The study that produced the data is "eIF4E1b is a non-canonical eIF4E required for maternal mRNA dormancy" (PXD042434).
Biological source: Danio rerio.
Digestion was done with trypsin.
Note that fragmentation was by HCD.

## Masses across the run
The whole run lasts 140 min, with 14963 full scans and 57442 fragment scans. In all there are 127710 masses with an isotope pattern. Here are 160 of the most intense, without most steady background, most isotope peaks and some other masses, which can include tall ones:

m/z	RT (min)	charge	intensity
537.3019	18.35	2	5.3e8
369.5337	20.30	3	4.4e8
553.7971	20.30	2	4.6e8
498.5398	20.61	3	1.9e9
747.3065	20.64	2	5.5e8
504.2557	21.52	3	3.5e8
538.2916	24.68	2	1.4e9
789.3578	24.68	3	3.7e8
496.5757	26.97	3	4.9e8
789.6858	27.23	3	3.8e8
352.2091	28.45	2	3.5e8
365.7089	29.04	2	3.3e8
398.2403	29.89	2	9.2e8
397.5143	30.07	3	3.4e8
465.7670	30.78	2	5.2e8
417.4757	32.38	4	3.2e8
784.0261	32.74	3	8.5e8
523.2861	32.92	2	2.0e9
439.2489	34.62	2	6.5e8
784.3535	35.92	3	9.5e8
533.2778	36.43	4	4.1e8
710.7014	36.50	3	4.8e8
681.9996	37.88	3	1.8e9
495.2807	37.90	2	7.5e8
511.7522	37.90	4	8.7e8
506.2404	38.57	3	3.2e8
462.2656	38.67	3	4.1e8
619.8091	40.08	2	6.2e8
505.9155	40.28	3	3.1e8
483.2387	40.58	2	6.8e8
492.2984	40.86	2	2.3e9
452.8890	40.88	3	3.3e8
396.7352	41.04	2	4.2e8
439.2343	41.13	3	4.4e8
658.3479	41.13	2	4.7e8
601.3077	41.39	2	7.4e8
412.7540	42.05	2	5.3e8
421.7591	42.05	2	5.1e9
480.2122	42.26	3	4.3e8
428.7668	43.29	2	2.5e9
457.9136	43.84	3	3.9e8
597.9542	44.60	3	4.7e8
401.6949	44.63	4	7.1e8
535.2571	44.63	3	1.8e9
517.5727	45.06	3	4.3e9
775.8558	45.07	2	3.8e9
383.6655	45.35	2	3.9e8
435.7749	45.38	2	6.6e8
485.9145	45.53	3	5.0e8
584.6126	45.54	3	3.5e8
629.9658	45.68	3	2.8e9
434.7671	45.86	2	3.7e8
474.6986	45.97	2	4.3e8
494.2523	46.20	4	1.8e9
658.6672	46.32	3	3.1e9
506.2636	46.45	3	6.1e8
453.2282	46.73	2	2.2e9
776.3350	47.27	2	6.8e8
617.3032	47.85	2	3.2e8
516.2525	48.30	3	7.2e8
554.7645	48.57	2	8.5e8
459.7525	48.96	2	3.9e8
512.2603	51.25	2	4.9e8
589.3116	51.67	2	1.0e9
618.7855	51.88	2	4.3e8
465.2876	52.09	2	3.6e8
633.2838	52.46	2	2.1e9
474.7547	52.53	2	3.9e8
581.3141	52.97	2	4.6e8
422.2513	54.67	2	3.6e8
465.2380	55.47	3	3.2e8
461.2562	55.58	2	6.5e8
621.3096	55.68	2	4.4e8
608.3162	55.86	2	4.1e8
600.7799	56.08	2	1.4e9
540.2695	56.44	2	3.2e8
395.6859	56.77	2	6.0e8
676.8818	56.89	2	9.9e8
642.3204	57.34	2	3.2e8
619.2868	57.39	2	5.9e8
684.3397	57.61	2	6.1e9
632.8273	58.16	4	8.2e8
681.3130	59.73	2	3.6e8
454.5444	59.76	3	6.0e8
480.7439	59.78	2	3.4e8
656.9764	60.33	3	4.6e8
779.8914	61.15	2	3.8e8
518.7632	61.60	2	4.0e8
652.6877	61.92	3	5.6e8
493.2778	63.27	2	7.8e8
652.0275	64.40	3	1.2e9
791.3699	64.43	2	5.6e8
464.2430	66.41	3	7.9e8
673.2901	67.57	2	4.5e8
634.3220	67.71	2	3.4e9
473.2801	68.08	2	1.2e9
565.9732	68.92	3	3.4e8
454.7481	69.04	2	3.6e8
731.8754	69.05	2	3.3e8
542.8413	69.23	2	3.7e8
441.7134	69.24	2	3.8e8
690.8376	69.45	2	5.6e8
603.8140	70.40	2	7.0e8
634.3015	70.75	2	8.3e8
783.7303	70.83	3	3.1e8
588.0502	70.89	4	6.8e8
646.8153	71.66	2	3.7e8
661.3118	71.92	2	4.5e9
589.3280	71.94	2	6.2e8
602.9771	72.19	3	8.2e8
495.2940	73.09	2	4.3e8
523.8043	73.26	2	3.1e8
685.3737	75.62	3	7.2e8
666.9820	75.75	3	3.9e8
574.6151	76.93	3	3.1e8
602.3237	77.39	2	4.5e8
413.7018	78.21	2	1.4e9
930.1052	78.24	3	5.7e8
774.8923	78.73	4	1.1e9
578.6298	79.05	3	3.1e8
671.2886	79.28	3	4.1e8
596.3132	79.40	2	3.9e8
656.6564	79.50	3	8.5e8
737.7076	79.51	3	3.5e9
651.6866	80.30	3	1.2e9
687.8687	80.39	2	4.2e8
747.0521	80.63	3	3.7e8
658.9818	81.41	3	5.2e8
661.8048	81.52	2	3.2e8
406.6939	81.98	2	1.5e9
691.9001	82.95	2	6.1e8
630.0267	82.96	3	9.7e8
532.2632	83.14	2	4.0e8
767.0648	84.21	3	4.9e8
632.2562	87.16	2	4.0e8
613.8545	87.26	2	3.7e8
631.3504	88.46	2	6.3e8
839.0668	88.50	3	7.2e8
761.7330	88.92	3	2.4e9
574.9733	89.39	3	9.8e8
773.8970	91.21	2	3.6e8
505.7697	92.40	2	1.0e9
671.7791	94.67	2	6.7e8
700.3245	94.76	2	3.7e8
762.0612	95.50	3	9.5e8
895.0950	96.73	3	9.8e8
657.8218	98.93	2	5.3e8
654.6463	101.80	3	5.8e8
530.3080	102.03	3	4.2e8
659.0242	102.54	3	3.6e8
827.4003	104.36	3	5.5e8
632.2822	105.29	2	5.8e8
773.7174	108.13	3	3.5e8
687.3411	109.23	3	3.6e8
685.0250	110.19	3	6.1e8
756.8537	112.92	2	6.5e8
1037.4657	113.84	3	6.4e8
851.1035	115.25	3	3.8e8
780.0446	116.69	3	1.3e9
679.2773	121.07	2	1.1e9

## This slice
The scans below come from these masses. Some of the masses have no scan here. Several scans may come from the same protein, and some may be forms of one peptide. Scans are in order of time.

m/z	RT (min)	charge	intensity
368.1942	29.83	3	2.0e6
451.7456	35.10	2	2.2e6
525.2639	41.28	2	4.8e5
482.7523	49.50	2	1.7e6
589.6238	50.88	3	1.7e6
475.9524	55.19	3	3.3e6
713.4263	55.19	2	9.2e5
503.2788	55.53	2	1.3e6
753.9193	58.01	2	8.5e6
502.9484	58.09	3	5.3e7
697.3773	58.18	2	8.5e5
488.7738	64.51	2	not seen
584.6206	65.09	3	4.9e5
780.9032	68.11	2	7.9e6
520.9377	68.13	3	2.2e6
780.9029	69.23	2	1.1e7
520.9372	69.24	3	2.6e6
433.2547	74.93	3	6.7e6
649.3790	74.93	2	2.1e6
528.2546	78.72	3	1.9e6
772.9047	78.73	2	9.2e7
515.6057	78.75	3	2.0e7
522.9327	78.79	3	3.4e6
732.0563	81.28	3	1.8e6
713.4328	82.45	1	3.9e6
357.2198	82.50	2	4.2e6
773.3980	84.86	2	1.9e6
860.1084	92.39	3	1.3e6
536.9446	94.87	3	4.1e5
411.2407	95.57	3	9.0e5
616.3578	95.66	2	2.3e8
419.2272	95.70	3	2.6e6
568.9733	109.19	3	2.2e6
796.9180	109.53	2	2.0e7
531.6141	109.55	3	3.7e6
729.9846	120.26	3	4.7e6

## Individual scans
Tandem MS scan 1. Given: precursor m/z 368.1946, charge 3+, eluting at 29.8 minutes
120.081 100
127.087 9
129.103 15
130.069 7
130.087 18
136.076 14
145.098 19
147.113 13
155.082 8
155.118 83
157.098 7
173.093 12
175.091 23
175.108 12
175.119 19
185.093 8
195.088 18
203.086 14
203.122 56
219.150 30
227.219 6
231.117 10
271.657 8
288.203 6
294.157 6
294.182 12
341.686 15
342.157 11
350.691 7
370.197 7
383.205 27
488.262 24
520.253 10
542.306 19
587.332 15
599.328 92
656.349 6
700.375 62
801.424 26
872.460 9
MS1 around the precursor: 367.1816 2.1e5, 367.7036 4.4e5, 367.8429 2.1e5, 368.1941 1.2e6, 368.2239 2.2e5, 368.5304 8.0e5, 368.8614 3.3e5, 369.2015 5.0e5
Candidate peptides:
1) VMATTGGT(-h2o)NLR, 85%
2) anything else, 15%
Protein: Probable ATP-dependent RNA helicase DDX6 (ddx6, A0AC58HUN9)
Assigned peaks: 175.119 [y1]; 288.203 [y2]; 542.306 [y5]; 271.657 [y5^2]; 599.328 [y6]; 700.375 [y7]; 350.691 [y7^2]; 801.424 [y8]; 872.460 [y9]; 231.117 [b2]; 341.686 [y7-H2O^2]; 203.122 [a2]

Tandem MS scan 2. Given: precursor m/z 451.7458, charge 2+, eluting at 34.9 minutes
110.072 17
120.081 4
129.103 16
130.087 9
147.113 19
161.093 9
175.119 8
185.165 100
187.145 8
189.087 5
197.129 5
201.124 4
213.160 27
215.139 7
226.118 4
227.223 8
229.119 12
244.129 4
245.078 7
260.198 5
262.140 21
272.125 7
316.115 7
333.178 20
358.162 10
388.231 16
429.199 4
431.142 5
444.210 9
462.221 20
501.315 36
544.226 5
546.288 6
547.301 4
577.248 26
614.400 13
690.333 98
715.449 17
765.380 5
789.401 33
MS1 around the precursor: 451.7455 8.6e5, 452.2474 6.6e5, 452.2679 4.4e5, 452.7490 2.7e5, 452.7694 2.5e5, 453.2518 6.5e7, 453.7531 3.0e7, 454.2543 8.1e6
Candidate peptides:
1) IVLDEADK, 99%
Protein: Probable ATP-dependent RNA helicase DDX6 (ddx6, A0AC58HUN9)
Assigned peaks: 147.113 [y1]; 262.140 [y2]; 333.178 [y3]; 462.221 [y4]; 577.248 [y5]; 690.333 [y6]; 789.401 [y7]; 213.160 [b2]; 129.103 [y1-H2O]; 130.087 [y1-NH3]; 244.129 [y2-H2O]; 444.210 [y4-H2O]; 185.165 [a2]; 201.124 [LD-CO internal]; 229.119 [LD internal]; 245.078 [DE internal]; 316.115 [DEA internal]; 358.162 [LDE internal]; 429.199 [LDEA internal]; 431.142 [DEAD internal]

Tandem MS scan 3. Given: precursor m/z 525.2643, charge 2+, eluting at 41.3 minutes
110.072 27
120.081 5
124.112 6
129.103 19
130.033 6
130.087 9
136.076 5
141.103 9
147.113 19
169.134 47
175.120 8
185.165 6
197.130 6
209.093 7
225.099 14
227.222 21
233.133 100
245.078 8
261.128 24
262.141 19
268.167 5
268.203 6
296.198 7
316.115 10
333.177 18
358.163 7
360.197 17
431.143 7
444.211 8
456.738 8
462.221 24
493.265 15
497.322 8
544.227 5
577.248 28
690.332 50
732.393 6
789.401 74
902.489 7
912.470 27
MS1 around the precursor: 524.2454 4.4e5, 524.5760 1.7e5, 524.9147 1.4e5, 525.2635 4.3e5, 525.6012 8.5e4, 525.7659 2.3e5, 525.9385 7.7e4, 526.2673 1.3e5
Relative to scan 2, this peptide measures about 147.04 Da heavier. The peaks in common include scan 2's y1, y2, y3, y4, y5, y6 and y7. Moved by the same mass: scan 2's b2 to 360.197 (b3 here).
Candidate peptides:
1) M(ox)IVLDEADK, 99%
Protein: Probable ATP-dependent RNA helicase DDX6 (ddx6, A0AC58HUN9)
Assigned peaks: 147.113 [y1]; 262.141 [y2]; 333.177 [y3]; 462.221 [y4]; 577.248 [y5]; 690.332 [y6]; 789.401 [y7]; 902.489 [y8]; 261.128 [b2]; 360.197 [b3]; 129.103 [y1-H2O]; 130.087 [y1-NH3]; 444.211 [y4-H2O]; 197.130 [b2-CH4SO]; 296.198 [b3-CH4SO]; 233.133 [a2]; 493.265 [p-CH4SO^2]; 245.078 [DE internal]; 316.115 [DEA internal]; 358.163 [LDE internal]; 431.143 [DEAD internal]

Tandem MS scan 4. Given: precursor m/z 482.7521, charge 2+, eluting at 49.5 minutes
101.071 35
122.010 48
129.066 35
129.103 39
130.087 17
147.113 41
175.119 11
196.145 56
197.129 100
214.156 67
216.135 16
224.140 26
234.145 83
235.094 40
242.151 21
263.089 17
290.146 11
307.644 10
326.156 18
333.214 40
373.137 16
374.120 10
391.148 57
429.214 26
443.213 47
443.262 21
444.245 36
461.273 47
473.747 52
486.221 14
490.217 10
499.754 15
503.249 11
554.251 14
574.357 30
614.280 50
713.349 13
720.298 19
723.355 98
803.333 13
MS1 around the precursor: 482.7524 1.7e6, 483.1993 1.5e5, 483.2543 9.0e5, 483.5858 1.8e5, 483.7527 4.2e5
Candidate peptides:
1) QIC[+45.9877]IQVSK, 90%
Protein: Probable ATP-dependent RNA helicase DDX6 (ddx6, A0AC58HUN9)
Assigned peaks: 147.113 [y1]; 234.145 [y2]; 333.214 [y3]; 461.273 [y4]; 574.357 [y5]; 723.355 [y6]; 242.151 [b2]; 391.148 [b3]; 129.103 [y1-H2O]; 130.087 [y1-NH3]; 216.135 [y2-H2O]; 443.262 [y4-H2O]; 444.245 [y4-NH3]; 224.140 [b2-H2O]; 373.137 [b3-H2O]; 374.120 [b3-NH3]; 486.221 [b4-H2O]; 614.280 [b5-H2O]; 713.349 [b6-H2O]; 101.071 [a1]; 214.156 [a2]; 473.747 [p-H2O^2]; 235.094 [IC[+45.9877]-CO internal]; 263.089 [IC[+45.9877] internal]; 490.217 [C[+45.9877]IQV internal]

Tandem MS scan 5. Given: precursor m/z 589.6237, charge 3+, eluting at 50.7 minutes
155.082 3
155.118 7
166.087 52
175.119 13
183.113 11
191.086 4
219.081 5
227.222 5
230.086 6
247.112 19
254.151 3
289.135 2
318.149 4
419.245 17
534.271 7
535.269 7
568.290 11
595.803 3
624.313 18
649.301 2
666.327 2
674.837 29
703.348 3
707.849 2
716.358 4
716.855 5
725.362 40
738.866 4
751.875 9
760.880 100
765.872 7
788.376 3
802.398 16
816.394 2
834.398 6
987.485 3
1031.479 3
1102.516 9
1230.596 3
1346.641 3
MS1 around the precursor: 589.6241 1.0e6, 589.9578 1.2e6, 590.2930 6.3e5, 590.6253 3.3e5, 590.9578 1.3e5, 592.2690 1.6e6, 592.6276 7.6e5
Candidate peptides:
1) VM(ox)ATTGGTNLRDDIMR, 99%
Protein: Probable ATP-dependent RNA helicase DDX6 (ddx6, A0AC58HUN9)
Assigned peaks: 175.119 [y1]; 419.245 [y3]; 534.271 [y4]; 649.301 [y5]; 595.803 [y10^2]; 624.313 [y11^2]; 674.837 [y12^2]; 725.362 [y13^2]; 760.880 [y14^2]; 834.398 [y15^2]; 247.112 [b2]; 318.149 [b3]; 289.135 [y2-NH3]; 788.376 [y6-NH3]; 1230.596 [y11-NH3]; 666.327 [y12-NH3^2]; 716.358 [y13-H2O^2]; 716.855 [y13-NH3^2]; 751.875 [y14-H2O^2]; 802.398 [y15-CH4SO^2]; 183.113 [b2-CH4SO]; 254.151 [b3-CH4SO]; 568.290 [p-CH4SO^3]; 191.086 [M(ox)A-CO internal]; 219.081 [M(ox)A internal]

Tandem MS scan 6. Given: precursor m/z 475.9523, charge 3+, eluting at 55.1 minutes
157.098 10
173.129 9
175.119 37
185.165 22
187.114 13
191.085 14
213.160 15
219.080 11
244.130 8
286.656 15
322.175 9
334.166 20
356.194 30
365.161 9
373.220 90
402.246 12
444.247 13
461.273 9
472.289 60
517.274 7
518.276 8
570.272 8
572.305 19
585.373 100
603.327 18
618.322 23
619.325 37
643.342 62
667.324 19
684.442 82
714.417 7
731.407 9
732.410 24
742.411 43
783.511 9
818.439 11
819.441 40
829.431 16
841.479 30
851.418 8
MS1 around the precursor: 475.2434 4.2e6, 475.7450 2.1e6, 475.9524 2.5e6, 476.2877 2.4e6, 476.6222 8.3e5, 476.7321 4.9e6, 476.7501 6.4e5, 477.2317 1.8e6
Candidate peptides:
1) KDSIQAVVIVPTR, 99%
Protein: Probable ATP-dependent RNA helicase DDX6 (ddx6, A0AC58HUN9)
Assigned peaks: 175.119 [y1]; 373.220 [y3]; 187.114 [y3^2]; 472.289 [y4]; 585.373 [y5]; 684.442 [y6]; 783.511 [y7]; 244.130 [b2]; 444.247 [b4]; 572.305 [b5]; 286.656 [b5^2]; 643.342 [b6]; 322.175 [b6^2]; 742.411 [b7]; 841.479 [b8]; 356.194 [y3-NH3]; 714.417 [a7]; 185.165 [VI-CO internal]; 213.160 [VI internal]
Likely also present: MSITDLNR, 2+, precursor 475.24. Ions: 219.080 [b2]; 402.246 [y3]; 517.274 [y4]; 618.322 [y5]; 731.407 [y6]; 818.439 [y7]

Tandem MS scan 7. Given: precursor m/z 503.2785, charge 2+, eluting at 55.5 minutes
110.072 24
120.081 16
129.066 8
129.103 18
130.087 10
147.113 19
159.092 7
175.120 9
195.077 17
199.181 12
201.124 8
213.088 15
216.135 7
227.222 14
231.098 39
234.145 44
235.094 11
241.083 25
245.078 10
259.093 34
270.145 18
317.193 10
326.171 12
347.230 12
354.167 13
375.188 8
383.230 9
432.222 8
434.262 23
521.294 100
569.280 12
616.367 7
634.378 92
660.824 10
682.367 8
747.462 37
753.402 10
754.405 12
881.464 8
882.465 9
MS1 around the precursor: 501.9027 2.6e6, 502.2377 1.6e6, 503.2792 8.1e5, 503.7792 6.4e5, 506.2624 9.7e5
Candidate peptides:
1) EEILSSLSK, 99%
Protein: Probable ATP-dependent RNA helicase DDX6 (ddx6, A0AC58HUN9)
Assigned peaks: 147.113 [y1]; 234.145 [y2]; 347.230 [y3]; 434.262 [y4]; 521.294 [y5]; 634.378 [y6]; 747.462 [y7]; 259.093 [b2]; 129.103 [y1-H2O]; 130.087 [y1-NH3]; 216.135 [y2-H2O]; 616.367 [y6-H2O]; 241.083 [b2-H2O]; 354.167 [b3-H2O]; 754.405 [b7-H2O]; 231.098 [a2]; 201.124 [LS internal]; 375.188 [SSLS internal]

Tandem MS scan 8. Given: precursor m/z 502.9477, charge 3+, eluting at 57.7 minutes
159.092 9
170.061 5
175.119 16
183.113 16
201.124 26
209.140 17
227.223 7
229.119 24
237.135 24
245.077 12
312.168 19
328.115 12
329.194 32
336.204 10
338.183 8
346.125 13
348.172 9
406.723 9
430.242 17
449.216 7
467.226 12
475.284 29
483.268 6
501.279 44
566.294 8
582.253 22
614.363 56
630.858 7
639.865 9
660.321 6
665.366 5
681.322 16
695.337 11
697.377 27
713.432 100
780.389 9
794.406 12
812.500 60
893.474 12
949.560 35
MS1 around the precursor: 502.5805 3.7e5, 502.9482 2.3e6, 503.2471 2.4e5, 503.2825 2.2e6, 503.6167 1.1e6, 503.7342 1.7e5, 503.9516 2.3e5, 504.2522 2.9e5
Candidate peptides:
1) LDETVHVVIATPGR, 99%
Protein: Probable ATP-dependent RNA helicase DDX6 (ddx6, A0AC58HUN9)
Assigned peaks: 175.119 [y1]; 329.194 [y3]; 430.242 [y4]; 501.279 [y5]; 614.363 [y6]; 713.432 [y7]; 812.500 [y8]; 949.560 [y9]; 475.284 [y9^2]; 639.865 [y12^2]; 697.377 [y13^2]; 229.119 [b2]; 695.337 [b6]; 348.172 [b6^2]; 794.406 [b7]; 893.474 [b8]; 312.168 [y3-NH3]; 483.268 [y5-H2O]; 630.858 [y12-H2O^2]; 201.124 [a2]; 209.140 [VH-CO internal]; 237.135 [VH internal]; 245.077 [DE internal]; 328.115 [DET-H2O internal]; 336.204 [VHV internal]; 338.183 [TVH internal]; 346.125 [DET internal]; 467.226 [ETVH internal]

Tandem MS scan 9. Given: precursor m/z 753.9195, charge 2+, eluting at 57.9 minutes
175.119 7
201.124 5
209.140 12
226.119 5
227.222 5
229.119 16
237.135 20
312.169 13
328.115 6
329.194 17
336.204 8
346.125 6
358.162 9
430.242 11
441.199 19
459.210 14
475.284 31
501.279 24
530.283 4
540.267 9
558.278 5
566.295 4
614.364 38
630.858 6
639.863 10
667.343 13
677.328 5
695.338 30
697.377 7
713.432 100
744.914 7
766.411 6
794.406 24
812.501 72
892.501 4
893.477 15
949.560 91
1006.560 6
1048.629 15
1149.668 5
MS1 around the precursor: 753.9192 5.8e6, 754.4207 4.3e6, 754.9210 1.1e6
The same neutral mass as scan 8, in a different charge state and at about the same time. Recurring here: that scan's y5, y6, y7, y8, y9, y9^2, y12^2 and y13^2.
Candidate peptides:
1) LDETVHVVIATPGR, 99%
Protein: Probable ATP-dependent RNA helicase DDX6 (ddx6, A0AC58HUN9)
Assigned peaks: 175.119 [y1]; 329.194 [y3]; 430.242 [y4]; 501.279 [y5]; 614.364 [y6]; 713.432 [y7]; 812.501 [y8]; 949.560 [y9]; 475.284 [y9^2]; 1048.629 [y10]; 1149.668 [y11]; 639.863 [y12^2]; 697.377 [y13^2]; 229.119 [b2]; 358.162 [b3]; 459.210 [b4]; 558.278 [b5]; 695.338 [b6]; 794.406 [b7]; 893.477 [b8]; 1006.560 [b9]; 312.169 [y3-NH3]; 630.858 [y12-H2O^2]; 441.199 [b4-H2O]; 540.267 [b5-H2O]; 677.328 [b6-H2O]; 201.124 [a2]; 530.283 [a5]; 667.343 [a6]; 766.411 [a7]; 744.914 [p-H2O^2]; 209.140 [VH-CO internal]; 237.135 [VH internal]; 328.115 [DET-H2O internal]; 336.204 [VHV internal]; 346.125 [DET internal]

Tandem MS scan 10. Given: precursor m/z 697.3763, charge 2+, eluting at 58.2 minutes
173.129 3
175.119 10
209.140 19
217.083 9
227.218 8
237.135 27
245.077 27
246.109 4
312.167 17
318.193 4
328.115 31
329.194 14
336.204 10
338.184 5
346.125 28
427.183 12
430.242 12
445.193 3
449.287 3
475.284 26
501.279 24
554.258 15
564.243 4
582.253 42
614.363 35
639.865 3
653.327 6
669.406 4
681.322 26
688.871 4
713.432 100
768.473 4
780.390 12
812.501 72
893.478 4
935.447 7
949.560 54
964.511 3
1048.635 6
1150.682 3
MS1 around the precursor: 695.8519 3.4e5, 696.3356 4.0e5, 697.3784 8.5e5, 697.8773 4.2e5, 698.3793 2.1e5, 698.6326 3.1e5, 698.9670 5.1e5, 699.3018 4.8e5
Against scan 8, the neutral mass is about 113.08 Da lighter. Shared peaks include scan 8's y4, y5, y6, y7, y8, y9, y9^2 and y12^2. Shifted by that mass: scan 8's b6 to 582.253 (b5 here), b7 to 681.322 (b6 here), b8 to 780.390 (b7 here).
Candidate peptides:
1) DETVHVVIATPGR, 99%
Protein: Probable ATP-dependent RNA helicase DDX6 (ddx6, A0AC58HUN9)
Assigned peaks: 175.119 [y1]; 329.194 [y3]; 430.242 [y4]; 501.279 [y5]; 614.363 [y6]; 713.432 [y7]; 812.501 [y8]; 949.560 [y9]; 475.284 [y9^2]; 1048.635 [y10]; 639.865 [y12^2]; 245.077 [b2]; 346.125 [b3]; 445.193 [b4]; 582.253 [b5]; 681.322 [b6]; 780.390 [b7]; 893.478 [b8]; 964.511 [b9]; 312.167 [y3-NH3]; 328.115 [b3-H2O]; 427.183 [b4-H2O]; 564.243 [b5-H2O]; 217.083 [a2]; 554.258 [a5]; 653.327 [a6]; 209.140 [VH-CO internal]; 237.135 [VH internal]; 336.204 [VHV internal]; 338.184 [TVH internal]; 449.287 [HVVI internal]

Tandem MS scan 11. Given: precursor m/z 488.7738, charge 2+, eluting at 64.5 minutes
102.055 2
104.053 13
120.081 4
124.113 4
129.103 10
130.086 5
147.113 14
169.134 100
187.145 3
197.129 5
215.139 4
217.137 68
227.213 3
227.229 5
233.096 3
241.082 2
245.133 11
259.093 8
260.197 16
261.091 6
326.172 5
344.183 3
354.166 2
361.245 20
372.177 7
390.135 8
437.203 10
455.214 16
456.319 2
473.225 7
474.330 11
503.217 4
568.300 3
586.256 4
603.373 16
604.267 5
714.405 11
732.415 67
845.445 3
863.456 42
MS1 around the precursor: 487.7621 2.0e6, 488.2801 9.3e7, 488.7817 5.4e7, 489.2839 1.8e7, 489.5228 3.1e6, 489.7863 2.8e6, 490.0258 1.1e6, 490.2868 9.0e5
Candidate peptides:
1) LMEELTLK, 99%
Protein: Probable ATP-dependent RNA helicase DDX6 (ddx6, A0AC58HUN9)
Assigned peaks: 147.113 [y1]; 260.197 [y2]; 361.245 [y3]; 474.330 [y4]; 603.373 [y5]; 732.415 [y6]; 863.456 [y7]; 245.133 [b2]; 503.217 [b4]; 129.103 [y1-H2O]; 130.086 [y1-NH3]; 456.319 [y4-H2O]; 714.405 [y6-H2O]; 845.445 [y7-H2O]; 217.137 [a2]; 187.145 [LT-CO internal]; 197.129 [LT-H2O internal]; 215.139 [LT internal]; 233.096 [ME-CO internal]; 241.082 [EE-H2O internal]; 259.093 [EE internal]; 261.091 [ME internal]; 326.172 [ELT-H2O internal]; 344.183 [ELT internal]; 354.166 [EEL-H2O internal]; 372.177 [EEL internal]; 390.135 [MEE internal]; 473.225 [EELT internal]; 102.055 [Imm-E]; 104.053 [Imm-M]

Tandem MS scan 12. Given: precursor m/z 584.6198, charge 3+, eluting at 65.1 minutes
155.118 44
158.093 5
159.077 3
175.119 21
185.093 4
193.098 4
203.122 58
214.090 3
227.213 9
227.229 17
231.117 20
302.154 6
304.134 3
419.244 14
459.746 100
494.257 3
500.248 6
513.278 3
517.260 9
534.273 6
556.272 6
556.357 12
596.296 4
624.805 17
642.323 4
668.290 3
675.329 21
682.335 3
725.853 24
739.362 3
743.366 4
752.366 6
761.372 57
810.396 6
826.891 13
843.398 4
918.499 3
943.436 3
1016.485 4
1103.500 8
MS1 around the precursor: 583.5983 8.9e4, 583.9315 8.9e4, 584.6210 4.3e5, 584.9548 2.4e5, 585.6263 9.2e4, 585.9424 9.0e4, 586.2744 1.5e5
Compared with scan 5, this peptide measures about 15.01 Da lighter. Shared peaks include scan 5's y1, y3 and y4. Shifted by that mass, divided by the ion's charge: that scan's y15^2 to 826.891.
Candidate peptides:
1) VMATTGGTN(deam)LRDDIMR, 99%
Protein: Probable ATP-dependent RNA helicase DDX6 (ddx6, A0AC58HUN9)
Assigned peaks: 175.119 [y1]; 419.244 [y3]; 534.273 [y4]; 459.746 [y7^2]; 517.260 [y8^2]; 596.296 [y10^2]; 624.805 [y11^2]; 675.329 [y12^2]; 725.853 [y13^2]; 761.372 [y14^2]; 826.891 [y15^2]; 231.117 [b2]; 302.154 [b3]; 158.093 [y1-NH3]; 1016.485 [y8-NH3]; 752.366 [y14-H2O^2]; 203.122 [a2]; 159.077 [TG internal]; 304.134 [MAT internal]; 500.248 [N(deam)LRD internal]

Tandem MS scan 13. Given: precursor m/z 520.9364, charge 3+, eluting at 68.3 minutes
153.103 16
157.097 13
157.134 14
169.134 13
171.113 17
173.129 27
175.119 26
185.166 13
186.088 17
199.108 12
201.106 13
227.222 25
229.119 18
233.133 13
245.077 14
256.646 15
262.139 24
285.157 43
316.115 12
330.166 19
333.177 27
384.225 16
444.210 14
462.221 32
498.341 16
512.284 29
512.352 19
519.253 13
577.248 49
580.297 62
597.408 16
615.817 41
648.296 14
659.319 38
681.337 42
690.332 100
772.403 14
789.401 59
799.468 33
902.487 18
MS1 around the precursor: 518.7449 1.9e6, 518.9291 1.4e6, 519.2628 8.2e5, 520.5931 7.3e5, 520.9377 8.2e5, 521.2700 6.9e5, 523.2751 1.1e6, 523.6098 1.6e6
Compared with scan 3, this peptide measures about 511.27 Da heavier. Recurring here: scan 3's y2, y3, y4, y5, y6, y7 and y8. Shifted by that mass: scan 3's b2 to 772.403 (b7 here).
Candidate peptides:
1) VGQVQM(ox)IVLDEADK, 99%
Protein: Probable ATP-dependent RNA helicase DDX6 (ddx6, A0AC58HUN9)
Assigned peaks: 262.139 [y2]; 333.177 [y3]; 462.221 [y4]; 577.248 [y5]; 690.332 [y6]; 789.401 [y7]; 902.487 [y8]; 157.097 [b2]; 285.157 [b3]; 384.225 [b4]; 512.284 [b5]; 659.319 [b6]; 772.403 [b7]; 444.210 [y4-H2O]; 186.088 [GQ internal]; 229.119 [LD internal]; 245.077 [DE internal]; 316.115 [DEA internal]

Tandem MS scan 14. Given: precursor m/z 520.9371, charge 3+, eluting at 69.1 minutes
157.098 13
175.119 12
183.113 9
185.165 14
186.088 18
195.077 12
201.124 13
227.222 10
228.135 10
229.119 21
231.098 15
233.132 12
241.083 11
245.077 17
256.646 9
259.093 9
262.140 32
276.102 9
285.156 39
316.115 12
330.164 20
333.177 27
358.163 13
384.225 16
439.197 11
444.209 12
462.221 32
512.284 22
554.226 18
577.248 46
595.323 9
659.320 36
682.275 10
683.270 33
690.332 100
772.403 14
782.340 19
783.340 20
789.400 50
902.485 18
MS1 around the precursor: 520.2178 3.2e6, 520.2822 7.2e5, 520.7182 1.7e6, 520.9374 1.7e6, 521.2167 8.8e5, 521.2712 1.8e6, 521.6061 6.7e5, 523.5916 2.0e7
Same precursor as scan 13. Recurring here: that scan's b7, y2, y3, y4, y5, y6, y7 and y8.
Candidate peptides:
1) VGQVQM(ox)IVLDEADK, 99%
Protein: Probable ATP-dependent RNA helicase DDX6 (ddx6, A0AC58HUN9)
Assigned peaks: 262.140 [y2]; 333.177 [y3]; 462.221 [y4]; 577.248 [y5]; 690.332 [y6]; 789.400 [y7]; 902.485 [y8]; 157.098 [b2]; 285.156 [b3]; 384.225 [b4]; 512.284 [b5]; 659.320 [b6]; 772.403 [b7]; 444.209 [y4-H2O]; 595.323 [b6-CH4SO]; 186.088 [GQ internal]; 201.124 [LD-CO internal]; 228.135 [QV internal]; 229.119 [LD internal]; 245.077 [DE internal]; 276.102 [QM(ox) internal]; 316.115 [DEA internal]; 358.163 [LDE internal]

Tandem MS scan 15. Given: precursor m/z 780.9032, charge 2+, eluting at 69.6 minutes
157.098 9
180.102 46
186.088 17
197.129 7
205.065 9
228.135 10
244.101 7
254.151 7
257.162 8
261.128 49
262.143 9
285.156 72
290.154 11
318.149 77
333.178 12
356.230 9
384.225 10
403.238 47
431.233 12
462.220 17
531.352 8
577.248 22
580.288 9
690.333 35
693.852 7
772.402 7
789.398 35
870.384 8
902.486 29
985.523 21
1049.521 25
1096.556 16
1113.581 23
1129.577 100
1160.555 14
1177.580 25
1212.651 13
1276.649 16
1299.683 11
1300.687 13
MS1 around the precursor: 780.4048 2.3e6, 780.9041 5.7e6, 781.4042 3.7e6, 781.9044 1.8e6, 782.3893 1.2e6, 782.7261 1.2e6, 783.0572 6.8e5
Same neutral mass as scan 14, at another charge and at about the same time. Recurring here: that scan's b7, y2, y3, y4, y5, y6, y7 and y8.
Candidate peptides:
1) VGQVQM(ox)IVLDEADK, 99%
Protein: Probable ATP-dependent RNA helicase DDX6 (ddx6, A0AC58HUN9)
Assigned peaks: 262.143 [y2]; 333.178 [y3]; 462.220 [y4]; 577.248 [y5]; 690.333 [y6]; 789.398 [y7]; 902.486 [y8]; 1049.521 [y9]; 1177.580 [y10]; 1276.649 [y11]; 157.098 [b2]; 285.156 [b3]; 384.225 [b4]; 772.402 [b7]; 985.523 [y9-CH4SO]; 1113.581 [y10-CH4SO]; 1160.555 [y10-NH3]; 580.288 [y10-H2O^2]; 1212.651 [y11-CH4SO]; 693.852 [y12-H2O^2]; 257.162 [a3]; 356.230 [a4]; 186.088 [GQ internal]; 228.135 [QV internal]; 261.128 [M(ox)I internal]

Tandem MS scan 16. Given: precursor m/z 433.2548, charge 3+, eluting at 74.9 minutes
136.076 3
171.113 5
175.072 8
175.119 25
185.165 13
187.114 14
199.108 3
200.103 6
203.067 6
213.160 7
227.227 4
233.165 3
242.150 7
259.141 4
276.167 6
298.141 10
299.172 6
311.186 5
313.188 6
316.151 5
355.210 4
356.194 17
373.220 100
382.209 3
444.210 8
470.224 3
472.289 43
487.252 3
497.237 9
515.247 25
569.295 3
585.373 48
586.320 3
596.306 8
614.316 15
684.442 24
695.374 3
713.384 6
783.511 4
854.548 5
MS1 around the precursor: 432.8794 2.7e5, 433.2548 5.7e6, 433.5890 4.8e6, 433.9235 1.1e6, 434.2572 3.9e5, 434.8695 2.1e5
Relative to scan 6, the neutral mass is about 128.09 Da lighter. Recurring here: that scan's y1, y3, y3^2, y4, y5, y6 and y7. Shifted by that mass: scan 6's b4 to 316.151 (b3 here), b5 to 444.210 (b4 here), b6 to 515.247 (b5 here), b7 to 614.316 (b6 here), b8 to 713.384 (b7 here).
Candidate peptides:
1) DSIQAVVIVPTR, 99%
Protein: Probable ATP-dependent RNA helicase DDX6 (ddx6, A0AC58HUN9)
Assigned peaks: 175.119 [y1]; 276.167 [y2]; 373.220 [y3]; 187.114 [y3^2]; 472.289 [y4]; 585.373 [y5]; 684.442 [y6]; 783.511 [y7]; 854.548 [y8]; 203.067 [b2]; 316.151 [b3]; 444.210 [b4]; 515.247 [b5]; 614.316 [b6]; 713.384 [b7]; 259.141 [y2-NH3]; 355.210 [y3-H2O]; 356.194 [y3-NH3]; 298.141 [b3-H2O]; 497.237 [b5-H2O]; 596.306 [b6-H2O]; 695.374 [b7-H2O]; 175.072 [a2]; 487.252 [a5]; 586.320 [a6]; 171.113 [AV internal]; 185.165 [VI-CO internal]; 199.108 [PT internal]; 200.103 [QA internal]; 213.160 [VI internal]; 242.150 [IQ internal]; 299.172 [QAV internal]; 313.188 [IQA internal]

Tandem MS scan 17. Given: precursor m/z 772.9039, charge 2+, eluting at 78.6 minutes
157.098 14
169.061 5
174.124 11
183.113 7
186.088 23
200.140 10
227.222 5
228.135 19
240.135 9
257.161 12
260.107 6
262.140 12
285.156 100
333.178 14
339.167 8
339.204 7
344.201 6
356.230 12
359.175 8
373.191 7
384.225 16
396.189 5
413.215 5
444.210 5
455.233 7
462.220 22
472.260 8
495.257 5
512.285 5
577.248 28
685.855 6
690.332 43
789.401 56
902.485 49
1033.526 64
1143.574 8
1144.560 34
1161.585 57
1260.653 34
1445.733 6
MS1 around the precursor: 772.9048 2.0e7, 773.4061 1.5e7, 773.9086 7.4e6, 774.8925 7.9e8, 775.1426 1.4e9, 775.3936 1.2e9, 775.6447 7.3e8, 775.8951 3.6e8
Relative to scan 13, the neutral mass is about 15.99 Da lighter. The peaks in common include scan 13's b5, y2, y3, y4, y5, y6, y7 and y8.
Candidate peptides:
1) VGQVQMIVLDEADK, 99%
Protein: Probable ATP-dependent RNA helicase DDX6 (ddx6, A0AC58HUN9)
Assigned peaks: 262.140 [y2]; 333.178 [y3]; 462.220 [y4]; 577.248 [y5]; 690.332 [y6]; 789.401 [y7]; 902.485 [y8]; 1033.526 [y9]; 1161.585 [y10]; 1260.653 [y11]; 1445.733 [y13]; 157.098 [b2]; 285.156 [b3]; 384.225 [b4]; 512.285 [b5]; 444.210 [y4-H2O]; 1143.574 [y10-H2O]; 1144.560 [y10-NH3]; 685.855 [y12-H2O^2]; 495.257 [b5-NH3]; 257.161 [a3]; 356.230 [a4]; 186.088 [GQ internal]; 200.140 [QV-CO internal]; 228.135 [QV internal]; 260.107 [QM internal]; 344.201 [MIV internal]; 359.175 [VQM internal]; 373.191 [QMI internal]; 413.215 [GQVQ internal]; 472.260 [VQMI internal]

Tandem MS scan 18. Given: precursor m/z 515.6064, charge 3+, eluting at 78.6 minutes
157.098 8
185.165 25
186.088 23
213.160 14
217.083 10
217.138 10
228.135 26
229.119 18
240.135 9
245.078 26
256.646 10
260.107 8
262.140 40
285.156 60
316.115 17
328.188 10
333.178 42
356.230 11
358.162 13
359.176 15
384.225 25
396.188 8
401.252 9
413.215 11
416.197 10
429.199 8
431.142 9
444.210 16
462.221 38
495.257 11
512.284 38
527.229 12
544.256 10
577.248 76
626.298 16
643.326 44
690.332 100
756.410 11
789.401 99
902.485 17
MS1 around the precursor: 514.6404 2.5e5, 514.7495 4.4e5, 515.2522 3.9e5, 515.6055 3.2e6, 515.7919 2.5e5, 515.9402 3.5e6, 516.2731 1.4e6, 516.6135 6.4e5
Same neutral mass as scan 17, in a different charge state and at about the same time. The peaks in common include that scan's b5, y2, y3, y4, y5, y6, y7 and y8.
Candidate peptides:
1) VGQVQMIVLDEADK, 99%
Protein: Probable ATP-dependent RNA helicase DDX6 (ddx6, A0AC58HUN9)
Assigned peaks: 262.140 [y2]; 333.178 [y3]; 462.221 [y4]; 577.248 [y5]; 690.332 [y6]; 789.401 [y7]; 902.485 [y8]; 157.098 [b2]; 285.156 [b3]; 384.225 [b4]; 512.284 [b5]; 643.326 [b6]; 756.410 [b7]; 444.210 [y4-H2O]; 495.257 [b5-NH3]; 626.298 [b6-NH3]; 356.230 [a4]; 185.165 [IV-CO internal]; 186.088 [GQ internal]; 213.160 [IV internal]; 217.083 [DE-CO internal]; 228.135 [QV internal]; 229.119 [LD internal]; 245.078 [DE internal]; 260.107 [QM internal]; 316.115 [DEA internal]; 328.188 [VLD internal]; 358.162 [LDE internal]; 359.176 [VQM internal]; 413.215 [GQVQ internal]; 429.199 [LDEA internal]; 431.142 [DEAD internal]

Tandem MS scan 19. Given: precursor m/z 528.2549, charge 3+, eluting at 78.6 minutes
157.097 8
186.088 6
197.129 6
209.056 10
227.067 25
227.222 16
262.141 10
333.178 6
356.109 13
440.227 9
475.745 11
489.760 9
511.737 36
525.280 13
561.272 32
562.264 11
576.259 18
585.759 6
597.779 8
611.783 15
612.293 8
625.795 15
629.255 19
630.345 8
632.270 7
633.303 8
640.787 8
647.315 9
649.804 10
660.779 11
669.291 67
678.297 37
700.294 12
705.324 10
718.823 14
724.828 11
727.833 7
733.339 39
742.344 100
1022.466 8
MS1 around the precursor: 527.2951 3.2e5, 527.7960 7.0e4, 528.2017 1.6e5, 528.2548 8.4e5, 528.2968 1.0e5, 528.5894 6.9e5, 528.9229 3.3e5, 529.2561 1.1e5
Candidate peptides: no confident match

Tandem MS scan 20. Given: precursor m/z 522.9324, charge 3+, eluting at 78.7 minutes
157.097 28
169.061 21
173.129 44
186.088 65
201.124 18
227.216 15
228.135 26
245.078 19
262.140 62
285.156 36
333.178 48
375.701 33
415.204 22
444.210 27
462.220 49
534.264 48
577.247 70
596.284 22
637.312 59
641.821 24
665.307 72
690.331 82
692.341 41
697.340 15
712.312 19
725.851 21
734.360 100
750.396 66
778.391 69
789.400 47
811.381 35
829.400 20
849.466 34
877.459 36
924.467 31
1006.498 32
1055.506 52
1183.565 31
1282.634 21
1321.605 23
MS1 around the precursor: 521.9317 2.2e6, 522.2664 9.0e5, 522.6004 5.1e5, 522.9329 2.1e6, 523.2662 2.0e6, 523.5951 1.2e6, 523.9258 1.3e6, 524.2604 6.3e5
Candidate peptides: no peptide assigned

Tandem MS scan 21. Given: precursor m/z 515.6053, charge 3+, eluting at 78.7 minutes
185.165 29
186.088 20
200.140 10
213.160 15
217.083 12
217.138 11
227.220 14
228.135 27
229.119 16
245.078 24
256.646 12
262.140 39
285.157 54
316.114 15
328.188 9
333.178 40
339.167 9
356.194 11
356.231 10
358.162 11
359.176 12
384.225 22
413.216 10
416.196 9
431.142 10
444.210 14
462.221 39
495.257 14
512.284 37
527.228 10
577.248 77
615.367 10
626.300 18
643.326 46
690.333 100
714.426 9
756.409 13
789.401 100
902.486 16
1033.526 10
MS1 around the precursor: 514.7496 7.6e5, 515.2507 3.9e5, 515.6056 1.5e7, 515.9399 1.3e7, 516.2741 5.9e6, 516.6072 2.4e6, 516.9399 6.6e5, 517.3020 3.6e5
Same neutral mass as scan 17, at another charge and at about the same time. Shared peaks include scan 17's y2, y3, y4, y5, y6, y7, y8 and y9.
Candidate peptides:
1) VGQVQMIVLDEADK, 99%
Protein: Probable ATP-dependent RNA helicase DDX6 (ddx6, A0AC58HUN9)
Assigned peaks: 262.140 [y2]; 333.178 [y3]; 462.221 [y4]; 577.248 [y5]; 690.333 [y6]; 789.401 [y7]; 902.486 [y8]; 1033.526 [y9]; 285.157 [b3]; 384.225 [b4]; 512.284 [b5]; 643.326 [b6]; 756.409 [b7]; 444.210 [y4-H2O]; 495.257 [b5-NH3]; 626.300 [b6-NH3]; 356.231 [a4]; 185.165 [IV-CO internal]; 186.088 [GQ internal]; 200.140 [QV-CO internal]; 213.160 [IV internal]; 217.083 [DE-CO internal]; 228.135 [QV internal]; 229.119 [LD internal]; 245.078 [DE internal]; 316.114 [DEA internal]; 328.188 [VLD internal]; 356.194 [QVQ internal]; 358.162 [LDE internal]; 359.176 [VQM internal]; 413.216 [GQVQ internal]; 431.142 [DEAD internal]

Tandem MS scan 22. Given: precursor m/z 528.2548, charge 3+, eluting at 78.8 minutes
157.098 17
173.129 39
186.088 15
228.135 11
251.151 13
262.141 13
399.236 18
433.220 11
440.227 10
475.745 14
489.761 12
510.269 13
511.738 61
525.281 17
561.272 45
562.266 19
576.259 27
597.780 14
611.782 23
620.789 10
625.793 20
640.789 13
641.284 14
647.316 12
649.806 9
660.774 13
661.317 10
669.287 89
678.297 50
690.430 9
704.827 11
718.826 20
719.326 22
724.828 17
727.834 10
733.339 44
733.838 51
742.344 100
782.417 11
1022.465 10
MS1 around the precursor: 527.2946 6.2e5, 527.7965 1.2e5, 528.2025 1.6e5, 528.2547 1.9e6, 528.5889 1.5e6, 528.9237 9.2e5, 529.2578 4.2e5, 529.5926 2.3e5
Candidate peptides: unassigned

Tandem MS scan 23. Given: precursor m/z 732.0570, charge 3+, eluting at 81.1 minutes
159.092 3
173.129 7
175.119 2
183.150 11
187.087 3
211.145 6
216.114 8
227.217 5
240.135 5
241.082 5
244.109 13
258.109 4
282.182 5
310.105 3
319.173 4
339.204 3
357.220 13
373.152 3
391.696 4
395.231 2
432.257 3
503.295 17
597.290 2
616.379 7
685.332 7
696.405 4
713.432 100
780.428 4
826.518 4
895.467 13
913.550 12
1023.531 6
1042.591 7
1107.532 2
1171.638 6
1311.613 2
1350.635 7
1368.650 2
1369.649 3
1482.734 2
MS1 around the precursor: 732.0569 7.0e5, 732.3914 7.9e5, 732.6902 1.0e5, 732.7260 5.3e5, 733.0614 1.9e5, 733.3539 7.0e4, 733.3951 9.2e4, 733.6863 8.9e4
Candidate peptides:
1) GWEKPSPIQEESIPIALSGR, 99%
Protein: Probable ATP-dependent RNA helicase DDX6 (ddx6, A0AC58HUN9)
Assigned peaks: 175.119 [y1]; 319.173 [y3]; 432.257 [y4]; 503.295 [y5]; 616.379 [y6]; 713.432 [y7]; 357.220 [y7^2]; 826.518 [y8]; 913.550 [y9]; 1042.591 [y10]; 1171.638 [y11]; 244.109 [b2]; 373.152 [b3]; 685.332 [b6]; 391.696 [b7^2]; 895.467 [b8]; 1023.531 [b9]; 1368.650 [b12]; 696.405 [y7-NH3]; 1350.635 [b12-H2O]; 216.114 [a2]; 183.150 [PI-CO internal]; 211.145 [PI internal]; 258.109 [QE internal]; 282.182 [PIA internal]; 339.204 [PIQ internal]; 395.231 [PSPI internal]; 597.290 [PIQEE internal]; 159.092 [Imm-W]; 1369.649 [b12 iso1]

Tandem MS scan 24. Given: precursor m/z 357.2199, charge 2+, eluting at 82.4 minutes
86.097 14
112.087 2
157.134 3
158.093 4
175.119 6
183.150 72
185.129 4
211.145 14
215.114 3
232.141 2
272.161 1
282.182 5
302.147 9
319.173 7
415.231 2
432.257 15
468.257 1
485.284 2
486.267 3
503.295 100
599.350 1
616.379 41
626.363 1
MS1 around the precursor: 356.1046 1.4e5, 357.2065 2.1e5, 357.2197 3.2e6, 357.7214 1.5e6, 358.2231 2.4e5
Compared with scan 23, the neutral mass is about 1480.72 Da lighter. Recurring here: scan 23's y1, y3, y4, y5 and y6.
Candidate peptides:
1) PIALSGR, 99%
Protein: Probable ATP-dependent RNA helicase DDX6 (ddx6, A0AC58HUN9)
Assigned peaks: 175.119 [y1]; 232.141 [y2]; 319.173 [y3]; 432.257 [y4]; 503.295 [y5]; 616.379 [y6]; 211.145 [b2]; 282.182 [b3]; 158.093 [y1-NH3]; 215.114 [y2-NH3]; 302.147 [y3-NH3]; 415.231 [y4-NH3]; 485.284 [y5-H2O]; 486.267 [y5-NH3]; 599.350 [y6-NH3]; 183.150 [a2]; 157.134 [IA-CO internal]; 185.129 [IA internal]; 272.161 [ALS internal]; 86.097 [Imm-L/I]; 112.087 [Imm-R-NH3]

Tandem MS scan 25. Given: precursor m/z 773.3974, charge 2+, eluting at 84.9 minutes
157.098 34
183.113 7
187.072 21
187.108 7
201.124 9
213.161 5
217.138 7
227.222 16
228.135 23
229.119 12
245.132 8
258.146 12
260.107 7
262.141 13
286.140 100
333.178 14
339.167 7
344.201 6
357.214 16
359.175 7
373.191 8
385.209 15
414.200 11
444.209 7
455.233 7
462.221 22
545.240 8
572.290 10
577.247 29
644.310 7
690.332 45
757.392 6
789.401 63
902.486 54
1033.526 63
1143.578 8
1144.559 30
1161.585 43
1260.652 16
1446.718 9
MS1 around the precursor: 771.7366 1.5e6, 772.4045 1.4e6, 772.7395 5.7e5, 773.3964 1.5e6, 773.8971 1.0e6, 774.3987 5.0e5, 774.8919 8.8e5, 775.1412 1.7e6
Compared with scan 18, the neutral mass is about 0.98 Da heavier. Recurring here: that scan's b2, y2, y3, y4, y5, y6, y7 and y8. Shifted by that mass: scan 18's b3 to 286.140, b4 to 385.209, b6 to 644.310, b7 to 757.392.
Candidate peptides:
1) VGQ(deam)VQMIVLDEADK, 99%
Protein: Probable ATP-dependent RNA helicase DDX6 (ddx6, A0AC58HUN9)
Assigned peaks: 262.141 [y2]; 333.178 [y3]; 462.221 [y4]; 577.247 [y5]; 690.332 [y6]; 789.401 [y7]; 902.486 [y8]; 1033.526 [y9]; 1161.585 [y10]; 1260.652 [y11]; 1446.718 [y13]; 157.098 [b2]; 286.140 [b3]; 385.209 [b4]; 644.310 [b6]; 757.392 [b7]; 444.209 [y4-H2O]; 1143.578 [y10-H2O]; 1144.559 [y10-NH3]; 572.290 [y10-H2O^2]; 258.146 [a3]; 357.214 [a4]; 187.072 [GQ(deam) internal]; 201.124 [Q(deam)V-CO internal]; 213.161 [IV internal]; 217.138 [MI-CO internal]; 228.135 [VQ internal]; 229.119 [Q(deam)V internal]; 245.132 [MI internal]; 260.107 [QM internal]; 344.201 [MIV internal]; 359.175 [VQM internal]; 373.191 [QMI internal]; 414.200 [GQ(deam)VQ internal]

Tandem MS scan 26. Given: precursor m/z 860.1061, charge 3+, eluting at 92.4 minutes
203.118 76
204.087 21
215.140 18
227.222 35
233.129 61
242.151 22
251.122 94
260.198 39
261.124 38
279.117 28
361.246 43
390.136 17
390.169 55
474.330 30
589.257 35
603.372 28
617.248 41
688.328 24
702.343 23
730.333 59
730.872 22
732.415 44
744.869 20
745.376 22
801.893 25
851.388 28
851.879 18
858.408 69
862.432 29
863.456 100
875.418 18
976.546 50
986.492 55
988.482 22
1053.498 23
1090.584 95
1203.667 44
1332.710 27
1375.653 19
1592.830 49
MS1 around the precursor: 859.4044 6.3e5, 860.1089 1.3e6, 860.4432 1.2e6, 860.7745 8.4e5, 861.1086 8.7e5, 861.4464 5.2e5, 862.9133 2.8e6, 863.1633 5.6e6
Compared with scan 11, the neutral mass is about 1601.76 Da heavier. Shared peaks include scan 11's y2, y3, y4, y5, y6 and y7.
Candidate peptides:
1) FMNSHLQKPYEINLMEELTLK, 99%
Protein: Probable ATP-dependent RNA helicase DDX6 (ddx6, A0AC58HUN9)
Assigned peaks: 260.198 [y2]; 361.246 [y3]; 474.330 [y4]; 603.372 [y5]; 732.415 [y6]; 863.456 [y7]; 976.546 [y8]; 1090.584 [y9]; 1203.667 [y10]; 1332.710 [y11]; 1592.830 [y13]; 279.117 [b2]; 617.248 [b5]; 730.333 [b6]; 986.492 [b8]; 1375.653 [b11]; 688.328 [b11^2]; 744.869 [b12^2]; 801.893 [b13^2]; 988.482 [b16^2]; 251.122 [a2]; 589.257 [a5]; 702.343 [a6]; 215.140 [LT internal]; 233.129 [PY-CO internal]; 242.151 [LQ internal]; 261.124 [PY internal]; 390.136 [MEE internal]; 390.169 [PYE internal]; 745.376 [b12^2 iso1]

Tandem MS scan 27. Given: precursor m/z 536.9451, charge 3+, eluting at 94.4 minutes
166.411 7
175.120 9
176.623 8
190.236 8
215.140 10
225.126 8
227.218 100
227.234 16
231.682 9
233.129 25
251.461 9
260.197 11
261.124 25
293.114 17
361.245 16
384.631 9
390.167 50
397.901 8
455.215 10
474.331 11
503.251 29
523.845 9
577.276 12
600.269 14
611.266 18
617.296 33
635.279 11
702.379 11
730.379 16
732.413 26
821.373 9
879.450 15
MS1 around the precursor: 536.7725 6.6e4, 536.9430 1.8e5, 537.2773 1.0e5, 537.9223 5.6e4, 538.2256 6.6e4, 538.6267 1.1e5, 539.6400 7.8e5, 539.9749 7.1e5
Relative to scan 11, this peptide measures about 632.28 Da heavier. The peaks in common include scan 11's y2, y3, y4 and y6.
Candidate peptides:
1) PYEINLM(ox)EELTLK, 99%
Protein: Probable ATP-dependent RNA helicase DDX6 (ddx6, A0AC58HUN9)
Assigned peaks: 260.197 [y2]; 361.245 [y3]; 474.331 [y4]; 732.413 [y6]; 879.450 [y7]; 261.124 [b2]; 390.167 [b3]; 503.251 [b4]; 617.296 [b5]; 730.379 [b6]; 600.269 [b5-NH3]; 233.129 [a2]; 702.379 [a6]; 215.140 [LT internal]; 293.114 [YE internal]

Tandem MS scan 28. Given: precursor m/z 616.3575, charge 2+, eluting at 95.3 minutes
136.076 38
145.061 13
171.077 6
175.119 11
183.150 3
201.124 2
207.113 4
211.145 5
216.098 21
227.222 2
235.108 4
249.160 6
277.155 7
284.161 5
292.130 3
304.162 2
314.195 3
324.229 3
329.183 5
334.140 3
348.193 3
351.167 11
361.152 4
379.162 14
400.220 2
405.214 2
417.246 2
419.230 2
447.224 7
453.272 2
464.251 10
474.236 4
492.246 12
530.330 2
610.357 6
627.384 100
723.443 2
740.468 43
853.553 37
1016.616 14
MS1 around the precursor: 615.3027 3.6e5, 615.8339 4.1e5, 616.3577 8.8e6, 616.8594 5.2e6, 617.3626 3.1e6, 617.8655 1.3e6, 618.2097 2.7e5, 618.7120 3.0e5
Candidate peptides:
1) SGAYLIPLLER, 99%
Protein: Probable ATP-dependent RNA helicase DDX6 (ddx6, A0AC58HUN9)
Assigned peaks: 175.119 [y1]; 304.162 [y2]; 417.246 [y3]; 530.330 [y4]; 627.384 [y5]; 314.195 [y5^2]; 740.468 [y6]; 853.553 [y7]; 1016.616 [y8]; 145.061 [b2]; 216.098 [b3]; 379.162 [b4]; 492.246 [b5]; 400.220 [y3-NH3]; 610.357 [y5-NH3]; 723.443 [y6-NH3]; 361.152 [b4-H2O]; 474.236 [b5-H2O]; 351.167 [a4]; 464.251 [a5]; 183.150 [IP-CO internal]; 207.113 [AY-CO internal]; 211.145 [IP internal]; 235.108 [AY internal]; 249.160 [YL-CO internal]; 277.155 [YL internal]; 292.130 [GAY internal]; 324.229 [LIP internal]; 348.193 [AYL internal]; 405.214 [GAYL internal]; 453.272 [PLLE internal]; 136.076 [Imm-Y]

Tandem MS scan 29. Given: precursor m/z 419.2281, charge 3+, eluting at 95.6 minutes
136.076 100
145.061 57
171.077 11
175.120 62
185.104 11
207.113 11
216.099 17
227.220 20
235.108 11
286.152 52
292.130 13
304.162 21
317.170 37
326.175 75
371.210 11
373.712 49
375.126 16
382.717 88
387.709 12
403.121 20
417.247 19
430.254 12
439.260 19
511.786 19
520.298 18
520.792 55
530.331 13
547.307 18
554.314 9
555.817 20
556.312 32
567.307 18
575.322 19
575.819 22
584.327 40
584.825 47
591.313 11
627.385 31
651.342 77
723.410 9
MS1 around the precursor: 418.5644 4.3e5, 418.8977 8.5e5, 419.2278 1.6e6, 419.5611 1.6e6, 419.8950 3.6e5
Candidate peptides: not identified

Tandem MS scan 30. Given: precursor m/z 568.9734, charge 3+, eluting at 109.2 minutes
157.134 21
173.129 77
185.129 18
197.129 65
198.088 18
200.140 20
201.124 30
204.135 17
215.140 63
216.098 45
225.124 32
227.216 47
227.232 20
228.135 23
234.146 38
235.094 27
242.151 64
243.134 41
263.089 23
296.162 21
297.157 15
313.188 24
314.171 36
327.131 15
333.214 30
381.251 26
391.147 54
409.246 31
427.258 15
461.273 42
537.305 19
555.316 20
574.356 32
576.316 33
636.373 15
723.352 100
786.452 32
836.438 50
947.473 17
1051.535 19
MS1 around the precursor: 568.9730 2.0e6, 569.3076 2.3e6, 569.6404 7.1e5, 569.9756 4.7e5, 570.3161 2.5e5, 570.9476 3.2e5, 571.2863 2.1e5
Compared with scan 4, this peptide measures about 740.41 Da heavier. The peaks in common include that scan's y2, y3, y4, y5 and y6.
Candidate peptides:
1) ELALQVSQIC[+45.9877]IQVSK, 90%
Protein: Probable ATP-dependent RNA helicase DDX6 (ddx6, A0AC58HUN9)
Assigned peaks: 234.146 [y2]; 333.214 [y3]; 461.273 [y4]; 574.356 [y5]; 723.352 [y6]; 836.438 [y7]; 1051.535 [y9]; 243.134 [b2]; 314.171 [b3]; 427.258 [b4]; 555.316 [b5]; 947.473 [y8-NH3]; 225.124 [b2-H2O]; 296.162 [b3-H2O]; 409.246 [b4-H2O]; 537.305 [b5-H2O]; 636.373 [b6-H2O]; 215.140 [a2]; 157.134 [LA-CO internal]; 185.129 [LA internal]; 198.088 [SQ-H2O internal]; 200.140 [QV-CO internal]; 216.098 [SQ internal]; 228.135 [QV internal]; 235.094 [IC[+45.9877]-CO internal]; 242.151 [LQ internal]; 263.089 [IC[+45.9877] internal]; 313.188 [ALQ internal]; 391.147 [QIC[+45.9877] internal]

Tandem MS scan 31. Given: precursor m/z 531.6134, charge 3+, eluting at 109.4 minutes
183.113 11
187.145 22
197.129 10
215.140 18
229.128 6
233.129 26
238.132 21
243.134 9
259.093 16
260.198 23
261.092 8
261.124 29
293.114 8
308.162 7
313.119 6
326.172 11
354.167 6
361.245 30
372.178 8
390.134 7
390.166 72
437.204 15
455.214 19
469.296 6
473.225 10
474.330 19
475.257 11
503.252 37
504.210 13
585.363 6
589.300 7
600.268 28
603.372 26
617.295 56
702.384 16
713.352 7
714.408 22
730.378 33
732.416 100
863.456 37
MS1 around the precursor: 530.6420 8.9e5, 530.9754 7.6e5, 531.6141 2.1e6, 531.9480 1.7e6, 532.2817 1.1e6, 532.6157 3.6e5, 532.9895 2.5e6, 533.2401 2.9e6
Relative to scan 27, this peptide measures about 16.00 Da lighter. Shared peaks include that scan's b3, b4, b5, b6, y2, y3, y4 and y6. Shifted by that mass: that scan's y7 to 863.456.
Candidate peptides:
1) PYEINLMEELTLK, 99%
Protein: Probable ATP-dependent RNA helicase DDX6 (ddx6, A0AC58HUN9)
Assigned peaks: 260.198 [y2]; 361.245 [y3]; 474.330 [y4]; 603.372 [y5]; 732.416 [y6]; 863.456 [y7]; 261.124 [b2]; 390.166 [b3]; 503.252 [b4]; 617.295 [b5]; 730.378 [b6]; 585.363 [y5-H2O]; 714.408 [y6-H2O]; 600.268 [b5-NH3]; 713.352 [b6-NH3]; 233.129 [a2]; 475.257 [a4]; 589.300 [a5]; 702.384 [a6]; 187.145 [LT-CO internal]; 197.129 [LT-H2O internal]; 215.140 [LT internal]; 243.134 [EI internal]; 259.093 [EE internal]; 261.092 [ME internal]; 293.114 [YE internal]; 354.167 [EEL-H2O internal]; 372.178 [EEL internal]; 390.134 [MEE internal]; 473.225 [EELT internal]

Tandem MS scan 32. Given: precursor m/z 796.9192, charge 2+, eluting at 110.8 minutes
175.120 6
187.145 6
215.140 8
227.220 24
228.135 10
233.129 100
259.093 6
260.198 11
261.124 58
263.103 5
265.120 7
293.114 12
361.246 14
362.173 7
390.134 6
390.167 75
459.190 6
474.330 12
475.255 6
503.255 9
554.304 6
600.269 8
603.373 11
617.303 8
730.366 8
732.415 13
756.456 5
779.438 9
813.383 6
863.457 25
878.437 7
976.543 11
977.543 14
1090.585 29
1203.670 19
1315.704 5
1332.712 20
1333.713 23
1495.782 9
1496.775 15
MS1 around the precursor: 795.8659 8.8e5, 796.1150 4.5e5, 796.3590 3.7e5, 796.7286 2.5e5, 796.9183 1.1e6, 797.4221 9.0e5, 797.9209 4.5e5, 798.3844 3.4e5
Same neutral mass as scan 31, in a different charge state. Shared peaks include that scan's b3, b4, y2, y3, y4, y5, y6 and y7.
Candidate peptides:
1) PYEINLMEELTLK, 99%
Protein: Probable ATP-dependent RNA helicase DDX6 (ddx6, A0AC58HUN9)
Assigned peaks: 260.198 [y2]; 361.246 [y3]; 474.330 [y4]; 603.373 [y5]; 732.415 [y6]; 863.457 [y7]; 976.543 [y8]; 1090.585 [y9]; 1203.670 [y10]; 1332.712 [y11]; 1495.782 [y12]; 261.124 [b2]; 390.167 [b3]; 503.255 [b4]; 600.269 [b5-NH3]; 233.129 [a2]; 362.173 [a3]; 475.255 [a4]; 187.145 [LT-CO internal]; 215.140 [LT internal]; 228.135 [IN internal]; 259.093 [EE internal]; 265.120 [YE-CO internal]; 293.114 [YE internal]; 390.134 [MEE internal]; 1333.713 [y11 iso1]; 1496.775 [y12 iso1]

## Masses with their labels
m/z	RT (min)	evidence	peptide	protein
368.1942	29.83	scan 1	VMATTGGT(-h2o)NLR	ddx6
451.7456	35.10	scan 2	IVLDEADK	ddx6
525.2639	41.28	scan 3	M(ox)IVLDEADK	ddx6
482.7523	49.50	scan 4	QIC[+45.9877]IQVSK	ddx6
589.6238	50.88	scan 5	VM(ox)ATTGGTNLRDDIMR	ddx6
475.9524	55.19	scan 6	KDSIQAVVIVPTR	ddx6
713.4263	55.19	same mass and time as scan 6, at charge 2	KDSIQAVVIVPTR	ddx6
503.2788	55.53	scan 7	EEILSSLSK	ddx6
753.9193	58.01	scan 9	LDETVHVVIATPGR	ddx6
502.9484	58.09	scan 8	LDETVHVVIATPGR	ddx6
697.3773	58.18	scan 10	DETVHVVIATPGR	ddx6
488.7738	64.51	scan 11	LMEELTLK	ddx6
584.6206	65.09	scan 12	VMATTGGTN(deam)LRDDIMR	ddx6
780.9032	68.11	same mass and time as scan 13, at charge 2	VGQVQM(ox)IVLDEADK	ddx6
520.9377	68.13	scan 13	VGQVQM(ox)IVLDEADK	ddx6
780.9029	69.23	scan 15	VGQVQM(ox)IVLDEADK	ddx6
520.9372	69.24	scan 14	VGQVQM(ox)IVLDEADK	ddx6
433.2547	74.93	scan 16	DSIQAVVIVPTR	ddx6
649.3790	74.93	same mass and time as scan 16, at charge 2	DSIQAVVIVPTR	ddx6
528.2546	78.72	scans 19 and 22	not assigned	-
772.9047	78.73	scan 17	VGQVQMIVLDEADK	ddx6
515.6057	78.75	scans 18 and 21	VGQVQMIVLDEADK	ddx6
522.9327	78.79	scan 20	not assigned	-
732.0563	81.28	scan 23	GWEKPSPIQEESIPIALSGR	ddx6
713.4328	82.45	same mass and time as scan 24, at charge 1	PIALSGR	ddx6
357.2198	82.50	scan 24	PIALSGR	ddx6
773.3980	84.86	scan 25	VGQ(deam)VQMIVLDEADK	ddx6
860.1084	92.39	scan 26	FMNSHLQKPYEINLMEELTLK	ddx6
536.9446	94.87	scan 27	PYEINLM(ox)EELTLK	ddx6
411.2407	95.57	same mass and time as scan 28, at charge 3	SGAYLIPLLER	ddx6
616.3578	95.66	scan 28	SGAYLIPLLER	ddx6
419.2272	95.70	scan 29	not assigned	-
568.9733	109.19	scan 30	ELALQVSQIC[+45.9877]IQVSK	ddx6
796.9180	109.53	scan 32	PYEINLMEELTLK	ddx6
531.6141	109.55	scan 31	PYEINLMEELTLK	ddx6
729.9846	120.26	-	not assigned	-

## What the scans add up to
- Scans 1, 2, 3, 4, 5, 6, 7, 8, 9, 10, 11, 12, 13, 14, 15, 16, 17, 18, 21, 23, 24, 25, 26, 27, 28, 30, 31 and 32: 18 peptides of Probable ATP-dependent RNA helicase DDX6 (ddx6, A0AC58HUN9). These scans cover residues 116-135, 148-158, 163-190, 197-226, 238-251, 262-270 and 288-308 of its 484 residues.